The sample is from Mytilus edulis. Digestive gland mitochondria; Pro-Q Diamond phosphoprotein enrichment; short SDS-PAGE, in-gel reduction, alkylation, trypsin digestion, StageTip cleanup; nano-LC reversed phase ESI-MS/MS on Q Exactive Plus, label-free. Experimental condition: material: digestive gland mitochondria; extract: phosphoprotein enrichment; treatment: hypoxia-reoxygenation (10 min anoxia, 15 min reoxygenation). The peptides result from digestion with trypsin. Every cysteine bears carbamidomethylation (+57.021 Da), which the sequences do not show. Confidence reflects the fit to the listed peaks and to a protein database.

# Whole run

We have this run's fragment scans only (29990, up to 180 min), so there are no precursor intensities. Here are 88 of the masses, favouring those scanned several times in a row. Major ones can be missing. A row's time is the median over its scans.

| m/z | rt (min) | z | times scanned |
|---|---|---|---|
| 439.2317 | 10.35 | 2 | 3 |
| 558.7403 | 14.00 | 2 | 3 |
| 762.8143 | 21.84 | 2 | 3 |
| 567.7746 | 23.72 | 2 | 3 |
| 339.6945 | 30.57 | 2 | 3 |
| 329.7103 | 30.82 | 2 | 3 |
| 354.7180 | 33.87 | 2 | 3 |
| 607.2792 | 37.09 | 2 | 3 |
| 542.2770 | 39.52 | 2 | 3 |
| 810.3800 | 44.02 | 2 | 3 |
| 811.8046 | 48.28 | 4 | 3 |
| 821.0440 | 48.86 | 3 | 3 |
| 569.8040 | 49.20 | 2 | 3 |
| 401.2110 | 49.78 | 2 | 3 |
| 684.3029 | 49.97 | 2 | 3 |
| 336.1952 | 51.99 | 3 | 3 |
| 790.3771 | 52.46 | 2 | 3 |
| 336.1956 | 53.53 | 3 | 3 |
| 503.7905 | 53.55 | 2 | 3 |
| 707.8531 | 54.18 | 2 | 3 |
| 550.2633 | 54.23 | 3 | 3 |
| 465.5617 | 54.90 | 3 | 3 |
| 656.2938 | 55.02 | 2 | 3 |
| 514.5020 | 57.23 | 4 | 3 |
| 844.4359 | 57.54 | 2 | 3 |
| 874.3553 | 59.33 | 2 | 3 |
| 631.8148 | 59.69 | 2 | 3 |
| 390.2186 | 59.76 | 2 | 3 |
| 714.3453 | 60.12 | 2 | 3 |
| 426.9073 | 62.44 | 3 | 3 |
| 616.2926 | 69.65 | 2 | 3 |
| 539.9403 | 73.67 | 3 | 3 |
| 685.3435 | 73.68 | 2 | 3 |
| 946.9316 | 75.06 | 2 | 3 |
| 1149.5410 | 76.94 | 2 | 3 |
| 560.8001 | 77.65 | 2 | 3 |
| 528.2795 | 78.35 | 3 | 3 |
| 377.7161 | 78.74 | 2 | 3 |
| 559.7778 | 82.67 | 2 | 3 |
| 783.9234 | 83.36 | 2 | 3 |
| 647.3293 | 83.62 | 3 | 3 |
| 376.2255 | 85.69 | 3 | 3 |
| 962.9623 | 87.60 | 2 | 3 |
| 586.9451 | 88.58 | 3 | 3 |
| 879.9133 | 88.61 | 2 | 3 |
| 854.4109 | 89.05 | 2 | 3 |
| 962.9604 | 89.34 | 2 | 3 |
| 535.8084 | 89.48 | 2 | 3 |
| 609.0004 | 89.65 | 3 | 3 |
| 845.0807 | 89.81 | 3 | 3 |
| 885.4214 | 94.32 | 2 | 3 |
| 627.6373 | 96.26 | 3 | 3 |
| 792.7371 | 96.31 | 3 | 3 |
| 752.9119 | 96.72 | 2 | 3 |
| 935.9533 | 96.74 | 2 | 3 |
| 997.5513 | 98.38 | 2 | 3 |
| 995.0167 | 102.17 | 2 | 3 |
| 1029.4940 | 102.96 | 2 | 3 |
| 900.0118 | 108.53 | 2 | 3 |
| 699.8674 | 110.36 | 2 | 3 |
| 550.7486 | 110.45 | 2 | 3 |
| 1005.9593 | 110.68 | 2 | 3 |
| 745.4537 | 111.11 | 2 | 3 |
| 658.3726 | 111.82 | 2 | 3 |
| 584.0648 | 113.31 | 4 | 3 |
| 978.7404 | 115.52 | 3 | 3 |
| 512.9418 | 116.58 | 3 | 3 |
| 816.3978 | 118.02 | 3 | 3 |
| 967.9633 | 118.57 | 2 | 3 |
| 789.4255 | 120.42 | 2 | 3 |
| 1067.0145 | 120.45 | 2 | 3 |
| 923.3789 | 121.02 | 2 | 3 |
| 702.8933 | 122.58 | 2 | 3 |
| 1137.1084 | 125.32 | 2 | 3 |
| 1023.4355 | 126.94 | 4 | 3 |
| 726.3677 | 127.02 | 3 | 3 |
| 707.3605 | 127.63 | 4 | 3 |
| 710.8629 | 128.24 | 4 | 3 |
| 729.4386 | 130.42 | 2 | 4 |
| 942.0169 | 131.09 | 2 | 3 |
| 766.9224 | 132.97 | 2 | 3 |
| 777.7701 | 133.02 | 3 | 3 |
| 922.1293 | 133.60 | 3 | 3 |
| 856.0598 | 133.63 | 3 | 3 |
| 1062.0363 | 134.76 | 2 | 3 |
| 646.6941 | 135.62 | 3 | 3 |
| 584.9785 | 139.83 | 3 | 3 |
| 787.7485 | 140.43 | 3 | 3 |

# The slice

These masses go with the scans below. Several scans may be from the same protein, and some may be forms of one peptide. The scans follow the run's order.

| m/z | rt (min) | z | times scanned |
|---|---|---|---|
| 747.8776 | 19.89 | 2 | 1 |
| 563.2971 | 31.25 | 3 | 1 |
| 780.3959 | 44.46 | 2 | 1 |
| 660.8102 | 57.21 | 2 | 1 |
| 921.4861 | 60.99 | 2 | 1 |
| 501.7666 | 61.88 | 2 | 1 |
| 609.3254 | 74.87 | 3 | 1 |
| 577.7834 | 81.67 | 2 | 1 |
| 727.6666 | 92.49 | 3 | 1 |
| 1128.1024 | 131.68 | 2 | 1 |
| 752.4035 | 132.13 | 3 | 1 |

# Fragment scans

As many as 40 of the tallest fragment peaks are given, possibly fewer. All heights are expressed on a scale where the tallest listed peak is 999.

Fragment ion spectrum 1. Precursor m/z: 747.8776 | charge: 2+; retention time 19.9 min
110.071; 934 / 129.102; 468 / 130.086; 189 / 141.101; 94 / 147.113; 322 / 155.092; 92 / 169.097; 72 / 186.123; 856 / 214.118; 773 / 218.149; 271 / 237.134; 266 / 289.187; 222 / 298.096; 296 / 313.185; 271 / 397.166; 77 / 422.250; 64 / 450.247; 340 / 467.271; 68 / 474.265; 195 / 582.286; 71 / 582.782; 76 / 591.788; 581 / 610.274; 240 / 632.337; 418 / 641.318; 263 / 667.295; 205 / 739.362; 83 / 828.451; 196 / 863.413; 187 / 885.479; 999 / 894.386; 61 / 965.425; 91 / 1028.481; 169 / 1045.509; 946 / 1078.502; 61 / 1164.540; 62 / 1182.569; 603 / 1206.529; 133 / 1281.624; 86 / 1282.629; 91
Peak labels: Imm-H at 110.071 | y1-18 at 129.102 | y1-17 at 130.086 | y1 at 147.113 | a2 at 186.123 | b2 at 214.118 | y2 at 218.149 | VH internal at 237.134 | y3 at 289.187 | HC internal at 298.096 | b3 at 313.185 | VHC internal at 397.166 | a4 at 422.250 | b4 at 450.247 | y5 at 474.265 | y12-18^2+ at 582.782 | y12^2+ at 591.788 | b5 at 610.274 | y7 at 632.337 | y13^2+ at 641.318 | b6 at 667.295 | p-17^2+ at 739.362 | y9 at 828.451 | b8 at 863.413 | y10 at 885.479 | y11-17 at 1028.481 | y11 at 1045.509 | b11 at 1078.502 | y12-18 at 1164.540 | y12 at 1182.569 | y13 at 1281.624 | y13 isotope at 1282.629
Candidate: NVVHCGPVGTGQAAK
ID confidence: high
Source protein: 3-hydroxyisobutyrate dehydrogenase (MEDL_69258, A0A8S3VNM0)

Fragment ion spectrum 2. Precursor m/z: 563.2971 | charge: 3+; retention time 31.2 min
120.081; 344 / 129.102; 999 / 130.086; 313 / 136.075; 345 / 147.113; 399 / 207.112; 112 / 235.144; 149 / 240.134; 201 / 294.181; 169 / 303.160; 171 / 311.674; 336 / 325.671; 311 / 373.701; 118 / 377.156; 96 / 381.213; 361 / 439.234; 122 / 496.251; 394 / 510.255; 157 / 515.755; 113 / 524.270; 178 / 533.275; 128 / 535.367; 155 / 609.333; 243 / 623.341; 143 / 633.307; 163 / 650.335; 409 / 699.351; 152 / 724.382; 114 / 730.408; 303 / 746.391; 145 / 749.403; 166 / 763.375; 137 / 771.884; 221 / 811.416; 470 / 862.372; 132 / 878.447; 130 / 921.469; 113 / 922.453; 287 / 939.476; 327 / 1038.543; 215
Peak labels: b2-18^2+ at 120.081 | y1-18 at 129.102 | y1-17 at 130.086 | y1 at 147.113 | b2-17 at 240.134 | y2 at 294.181 | b5^2+ at 325.671 | y3 at 381.213 | b7^2+ at 439.234 | b4-17 at 496.251 | y4 at 510.255 | b9-18^2+ at 524.270 | b9^2+ at 533.275 | y5 at 623.341 | b5-17 at 633.307 | b5 at 650.335 | y6 at 724.382 | b6 at 749.403 | y13-17^2+ at 771.884 | y7 at 811.416 | y8-18 at 921.469 | y8-17 at 922.453 | y8 at 939.476 | y9 at 1038.543
Candidate: KQQQHVQSTLESFK
ID confidence: high
Source protein: SH3 domain-binding glutamic acid-rich protein (MEDL_37818, A0A8S3SSU4)

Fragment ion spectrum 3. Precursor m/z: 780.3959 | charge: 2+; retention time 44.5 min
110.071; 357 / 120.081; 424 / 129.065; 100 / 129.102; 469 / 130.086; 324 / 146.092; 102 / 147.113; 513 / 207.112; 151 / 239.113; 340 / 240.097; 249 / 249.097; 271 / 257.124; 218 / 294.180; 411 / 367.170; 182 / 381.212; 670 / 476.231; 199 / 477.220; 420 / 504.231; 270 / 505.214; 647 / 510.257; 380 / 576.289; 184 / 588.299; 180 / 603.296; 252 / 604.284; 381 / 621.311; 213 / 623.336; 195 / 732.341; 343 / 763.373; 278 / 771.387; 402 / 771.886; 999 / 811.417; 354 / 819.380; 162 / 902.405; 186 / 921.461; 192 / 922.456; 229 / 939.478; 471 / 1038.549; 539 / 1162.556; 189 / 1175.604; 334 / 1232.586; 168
Relative to scan 2, this peptide measures about 128.09 Da lighter. The peaks in common include scan 2's y1, y2, y3, y4, y5, y7, y8 and y9. Shifted by that mass: scan 2's b6 to 621.311 (b5 here).
Peak labels: Imm-H at 110.071 | Imm-F at 120.081 | y1-18 at 129.102 | y1-17 at 130.086 | y1 at 147.113 | b2-18 at 239.113 | b2-17 at 240.097 | b2 at 257.124 | y2 at 294.180 | b3-18 at 367.170 | y3 at 381.212 | b4-18 at 504.231 | b4-17 at 505.214 | y4 at 510.257 | y10^2+ at 588.299 | b5-18 at 603.296 | b5-17 at 604.284 | b5 at 621.311 | y5 at 623.336 | b6-17 at 732.341 | p-18^2+ at 771.387 | p-17^2+ at 771.886 | y7 at 811.417 | b7-17 at 819.380 | y8-18 at 921.461 | y8-17 at 922.456 | y8 at 939.478 | y9 at 1038.549 | b10-17 at 1162.556 | y10 at 1175.604
Candidate: QQQHVQSTLESFK
ID confidence: high
Source protein: SH3 domain-binding glutamic acid-rich protein (MEDL_37818, A0A8S3SSU4)

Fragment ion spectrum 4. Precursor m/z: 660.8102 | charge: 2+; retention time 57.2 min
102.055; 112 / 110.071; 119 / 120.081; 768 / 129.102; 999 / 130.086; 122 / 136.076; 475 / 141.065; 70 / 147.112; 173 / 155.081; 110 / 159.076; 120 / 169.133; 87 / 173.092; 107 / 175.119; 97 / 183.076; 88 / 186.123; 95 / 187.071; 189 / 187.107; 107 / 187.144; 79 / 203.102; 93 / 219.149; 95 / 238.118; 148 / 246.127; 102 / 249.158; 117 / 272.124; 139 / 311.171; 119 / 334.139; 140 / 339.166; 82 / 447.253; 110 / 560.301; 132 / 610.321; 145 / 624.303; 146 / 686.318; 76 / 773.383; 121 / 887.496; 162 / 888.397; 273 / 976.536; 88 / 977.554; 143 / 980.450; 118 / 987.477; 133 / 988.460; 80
Peak labels: Imm-E at 102.055 | Imm-F at 120.081 | y1-18 at 129.102 | y1-17 at 130.086 | Imm-Y at 136.076 | y1 at 147.112 | a2 at 159.076 | GK internal at 186.123 | b2 at 187.071 | b3 at 334.139 | y4 at 447.253 | y5 at 610.321 | y6 at 773.383 | y7 at 888.397 | y8 at 987.477
Candidate: GEFVDYYGKDK
ID confidence: high
Source protein: SCO1 (MEDL_19602, A0A8S3REI6)

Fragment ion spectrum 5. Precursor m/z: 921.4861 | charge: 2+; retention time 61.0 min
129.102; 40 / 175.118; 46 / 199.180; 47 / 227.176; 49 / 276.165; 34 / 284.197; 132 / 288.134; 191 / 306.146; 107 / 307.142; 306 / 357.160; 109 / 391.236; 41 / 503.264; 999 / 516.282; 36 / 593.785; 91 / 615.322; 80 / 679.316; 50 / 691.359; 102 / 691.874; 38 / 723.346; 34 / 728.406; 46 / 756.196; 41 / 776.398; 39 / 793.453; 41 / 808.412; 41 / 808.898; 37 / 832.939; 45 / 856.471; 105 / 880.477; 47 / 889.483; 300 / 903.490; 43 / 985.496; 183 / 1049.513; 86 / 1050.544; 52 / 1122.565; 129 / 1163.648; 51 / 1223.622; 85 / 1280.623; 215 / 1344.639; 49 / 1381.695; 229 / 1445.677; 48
Peak labels: y1 at 175.118 | a2 at 199.180 | b2 at 227.176 | y2 at 276.165 | b3 at 284.197 | y9^2+ at 593.785 | y5-64 at 615.322 | y5 at 679.316 | y12^2+ at 723.346 | y6-64 at 728.406 | y14-64^2+ at 776.398 | b8 at 793.453 | y14^2+ at 808.412 | p-64^2+ at 889.483 | y8 at 1049.513 | b10 at 1050.544 | y9-64 at 1122.565 | b11 at 1163.648 | y11 at 1344.639 | y12 at 1445.677
Candidate: LLGLTGTHEQIQQM[Oxidation]TR
ID confidence: fairly high
Source protein: SCO1 (MEDL_19602, A0A8S3REI6)

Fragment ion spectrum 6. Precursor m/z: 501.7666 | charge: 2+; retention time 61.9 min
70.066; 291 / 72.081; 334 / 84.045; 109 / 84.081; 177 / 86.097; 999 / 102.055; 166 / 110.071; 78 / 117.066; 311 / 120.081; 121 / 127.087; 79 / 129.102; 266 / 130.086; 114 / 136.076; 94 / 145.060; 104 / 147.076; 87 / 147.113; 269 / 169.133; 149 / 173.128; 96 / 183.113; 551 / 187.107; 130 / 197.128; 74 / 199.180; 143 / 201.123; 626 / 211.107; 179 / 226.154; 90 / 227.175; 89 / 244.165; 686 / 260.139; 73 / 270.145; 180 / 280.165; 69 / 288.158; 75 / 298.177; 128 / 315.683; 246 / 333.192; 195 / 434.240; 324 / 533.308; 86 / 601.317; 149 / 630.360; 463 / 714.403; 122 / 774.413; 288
Peak labels: Imm-P at 70.066 | Imm-V at 72.081 | Imm-E-18 at 84.045 | Imm-K-17 at 84.081 | a1 at 102.055 | GS-28 internal at 117.066 | y1-18 at 129.102 | y1-17 at 130.086 | GS internal at 145.060 | y1 at 147.113 | PV-28 internal at 169.133 | PV internal at 197.128 | a2 at 201.123 | b2-18 at 211.107 | PVT-18 internal at 280.165 | PVT internal at 298.177 | y5^2+ at 315.683 | y2 at 333.192 | y3 at 434.240 | y4 at 533.308 | y5 at 630.360 | y7 at 774.413
Candidate: EVGSPVTWK
ID confidence: high
Source protein: SCO1 (MEDL_19602, A0A8S3REI6)

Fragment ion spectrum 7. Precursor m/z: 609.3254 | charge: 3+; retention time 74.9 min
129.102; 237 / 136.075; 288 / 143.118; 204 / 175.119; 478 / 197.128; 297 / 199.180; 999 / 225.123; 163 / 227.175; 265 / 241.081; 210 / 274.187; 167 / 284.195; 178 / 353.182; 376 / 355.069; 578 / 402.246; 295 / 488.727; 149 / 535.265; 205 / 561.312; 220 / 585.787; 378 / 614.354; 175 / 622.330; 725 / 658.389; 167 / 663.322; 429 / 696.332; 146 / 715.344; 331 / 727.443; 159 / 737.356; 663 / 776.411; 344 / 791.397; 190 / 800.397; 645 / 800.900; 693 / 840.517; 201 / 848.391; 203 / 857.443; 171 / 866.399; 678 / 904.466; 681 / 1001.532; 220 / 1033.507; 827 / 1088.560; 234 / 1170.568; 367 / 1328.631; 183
Relative to scan 5, this peptide measures about 16.00 Da lighter. Shared peaks include scan 5's b2, b3 and y1. Moved by the same mass, divided by the ion's charge: scan 5's y5 to 663.322, y8 to 1033.507, y9^2+ to 585.787, y11 to 1328.631, y12^2+ to 715.344.
Peak labels: y1 at 175.119 | a2 at 199.180 | b2 at 227.175 | b3 at 284.195 | y4 at 535.265 | y9^2+ at 585.787 | y5 at 663.322 | y12^2+ at 715.344 | y6 at 776.411 | y14-18^2+ at 791.397 | y14^2+ at 800.397 | y14^2+ isotope at 800.900 | y7 at 904.466 | y8 at 1033.507 | y9 at 1170.568 | y11 at 1328.631
Candidate: LLGLTGTHEQIQQMTR
ID confidence: high
Source protein: SCO1 (MEDL_19602, A0A8S3REI6)

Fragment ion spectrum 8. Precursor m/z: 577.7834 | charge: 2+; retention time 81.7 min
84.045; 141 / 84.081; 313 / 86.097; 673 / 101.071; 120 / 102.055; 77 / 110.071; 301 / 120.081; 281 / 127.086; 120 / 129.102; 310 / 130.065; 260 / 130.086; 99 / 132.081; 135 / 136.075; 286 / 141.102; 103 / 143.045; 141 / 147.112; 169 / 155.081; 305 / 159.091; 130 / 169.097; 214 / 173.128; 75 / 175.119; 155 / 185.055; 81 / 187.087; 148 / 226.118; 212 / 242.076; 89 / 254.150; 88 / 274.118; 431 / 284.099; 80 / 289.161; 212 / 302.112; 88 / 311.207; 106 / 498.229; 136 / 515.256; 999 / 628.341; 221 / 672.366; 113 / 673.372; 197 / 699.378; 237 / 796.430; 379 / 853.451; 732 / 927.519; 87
Peak labels: Imm-E-18 at 84.045 | Imm-L/I at 86.097 | Imm-E at 102.055 | GP-28 internal at 127.086 | PA-28 internal at 141.102 | GP internal at 155.081 | Imm-W at 159.091 | PA internal at 169.097 | y1 at 175.119 | GPA internal at 226.118 | a2 at 274.118 | b2-18 at 284.099 | y2 at 289.161 | b2 at 302.112 | y4-17 at 498.229 | y4 at 515.256 | y5 at 628.341 | y6 at 699.378 | y7 at 796.430 | y8 at 853.451
Candidate: DWGPALPENR
ID confidence: high
Source protein: Transporter (MEDL_17286, A0A8S3R227)

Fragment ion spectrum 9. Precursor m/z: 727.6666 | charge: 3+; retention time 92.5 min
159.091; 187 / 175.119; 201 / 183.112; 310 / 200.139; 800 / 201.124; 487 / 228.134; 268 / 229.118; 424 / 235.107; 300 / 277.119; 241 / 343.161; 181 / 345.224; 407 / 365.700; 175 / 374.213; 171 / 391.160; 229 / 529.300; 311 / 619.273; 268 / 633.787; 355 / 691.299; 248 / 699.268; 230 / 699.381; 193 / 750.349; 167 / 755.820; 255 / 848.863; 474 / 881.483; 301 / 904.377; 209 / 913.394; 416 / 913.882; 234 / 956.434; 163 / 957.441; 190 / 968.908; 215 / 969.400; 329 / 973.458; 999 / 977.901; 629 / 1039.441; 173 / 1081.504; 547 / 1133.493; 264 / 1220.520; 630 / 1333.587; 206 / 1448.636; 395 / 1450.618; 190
Peak labels: a2 at 201.124 | b2 at 229.118 | NID internal at 343.161 | FEN internal at 391.160 | b5 at 619.273 | y8-17 at 956.434 | y8-17 isotope at 957.441 | y8 at 973.458 | y9 at 1133.493 | y10 at 1220.520 | y11 at 1333.587 | y12 at 1448.636
Candidate: IDFENIDISCPNNEEDKK selected as M+1
ID confidence: fairly high
Source protein: SH3 domain-binding glutamic acid-rich protein (MEDL_37818, A0A8S3SSU4)

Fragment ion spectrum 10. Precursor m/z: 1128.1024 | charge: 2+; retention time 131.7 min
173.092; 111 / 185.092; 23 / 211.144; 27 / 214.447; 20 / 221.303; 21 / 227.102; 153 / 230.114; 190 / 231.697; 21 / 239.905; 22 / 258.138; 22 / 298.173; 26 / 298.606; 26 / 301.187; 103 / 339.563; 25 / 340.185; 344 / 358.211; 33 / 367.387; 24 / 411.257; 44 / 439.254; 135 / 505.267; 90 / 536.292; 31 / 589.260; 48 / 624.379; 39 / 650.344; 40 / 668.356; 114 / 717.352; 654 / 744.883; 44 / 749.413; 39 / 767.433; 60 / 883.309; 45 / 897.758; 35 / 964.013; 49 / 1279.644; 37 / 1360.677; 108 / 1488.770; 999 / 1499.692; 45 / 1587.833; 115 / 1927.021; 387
Peak labels: b2 at 173.092 | PL internal at 211.144 | PE internal at 227.102 | b3 at 230.114 | PEL internal at 340.185 | PLF internal at 358.211 | VPEL internal at 439.254 | y4 at 505.267 | b7-18 at 650.344 | b7 at 668.356 | y6 at 717.352 | y13^2+ at 744.883 | b8-18 at 749.413 | b8 at 767.433 | y17^2+ at 964.013 | y13 at 1488.770 | y14 at 1587.833 | y17 at 1927.021
Candidate: TAGVPELVPLFVTVDPDRDSK
ID confidence: fairly high
Source protein: SCO1 (MEDL_19602, A0A8S3REI6)

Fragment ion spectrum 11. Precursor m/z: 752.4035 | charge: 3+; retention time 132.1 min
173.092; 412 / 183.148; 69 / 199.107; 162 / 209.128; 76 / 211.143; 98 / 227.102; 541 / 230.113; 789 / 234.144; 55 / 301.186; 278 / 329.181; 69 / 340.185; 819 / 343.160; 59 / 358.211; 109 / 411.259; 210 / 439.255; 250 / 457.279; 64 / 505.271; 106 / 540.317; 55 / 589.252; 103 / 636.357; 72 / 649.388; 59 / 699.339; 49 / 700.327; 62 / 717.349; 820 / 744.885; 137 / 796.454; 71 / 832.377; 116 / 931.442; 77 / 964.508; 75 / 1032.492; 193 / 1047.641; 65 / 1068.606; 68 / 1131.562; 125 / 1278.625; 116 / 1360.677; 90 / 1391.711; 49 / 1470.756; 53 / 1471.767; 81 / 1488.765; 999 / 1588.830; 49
The same neutral mass as scan 10, in a different charge state and at about the same time. The peaks in common include scan 10's b2, b3, y4, y6, y13 and y13^2+.
Peak labels: b2 at 173.092 | PL-28 internal at 183.148 | PE-28 internal at 199.107 | PL internal at 211.143 | PE internal at 227.102 | b3 at 230.113 | y2 at 234.144 | a4 at 301.186 | b4 at 329.181 | PEL internal at 340.185 | PLF internal at 358.211 | VPEL internal at 439.255 | VPLF internal at 457.279 | y4 at 505.271 | PELVPL internal at 649.388 | y6-18 at 699.339 | y6-17 at 700.327 | y6 at 717.349 | y13^2+ at 744.885 | y7 at 832.377 | y8 at 931.442 | y9 at 1032.492 | y10 at 1131.562 | y11 at 1278.625 | y12 at 1391.711 | y13-18 at 1470.756 | y13-18 isotope at 1471.767 | y13 at 1488.765
Candidate: TAGVPELVPLFVTVDPDRDSK
ID confidence: high
Source protein: SCO1 (MEDL_19602, A0A8S3REI6)

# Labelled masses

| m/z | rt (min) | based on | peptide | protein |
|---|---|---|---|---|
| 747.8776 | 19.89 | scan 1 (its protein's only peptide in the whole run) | NVVHCGPVGTGQAAK | 3-hydroxyisobutyrate dehydrogenase (A0A8S3VNM0) (rests on one peptide) |
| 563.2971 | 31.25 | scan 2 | KQQQHVQSTLESFK | SH3 domain-binding glutamic acid-rich protein (A0A8S3SSU4) |
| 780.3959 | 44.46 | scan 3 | QQQHVQSTLESFK | SH3 domain-binding glutamic acid-rich protein (A0A8S3SSU4) |
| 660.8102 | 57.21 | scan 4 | GEFVDYYGKDK | SCO1 (A0A8S3REI6) |
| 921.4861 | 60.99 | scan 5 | LLGLTGTHEQIQQM[Oxidation]TR | SCO1 (A0A8S3REI6) |
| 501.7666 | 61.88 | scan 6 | EVGSPVTWK | SCO1 (A0A8S3REI6) |
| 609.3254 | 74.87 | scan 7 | LLGLTGTHEQIQQMTR | SCO1 (A0A8S3REI6) |
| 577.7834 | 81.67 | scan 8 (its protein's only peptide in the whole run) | DWGPALPENR | Transporter (A0A8S3R227) (rests on one peptide) |
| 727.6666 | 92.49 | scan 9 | IDFENIDISCPNNEEDKK selected as M+1 | SH3 domain-binding glutamic acid-rich protein (A0A8S3SSU4) |
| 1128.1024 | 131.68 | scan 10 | TAGVPELVPLFVTVDPDRDSK | SCO1 (A0A8S3REI6) |
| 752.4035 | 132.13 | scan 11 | TAGVPELVPLFVTVDPDRDSK | SCO1 (A0A8S3REI6) |

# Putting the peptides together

- Scans 2, 3 and 9: 3 peptides of SH3 domain-binding glutamic acid-rich protein (MEDL_37818, A0A8S3SSU4). These scans cover residues 18-49 of its 208 residues.
- Scans 4, 5, 6, 7, 10 and 11: 4 peptides of SCO1 (MEDL_19602, A0A8S3REI6). These scans cover residues 107-115, 209-229, 243-258 and 290-300 of its 318 residues.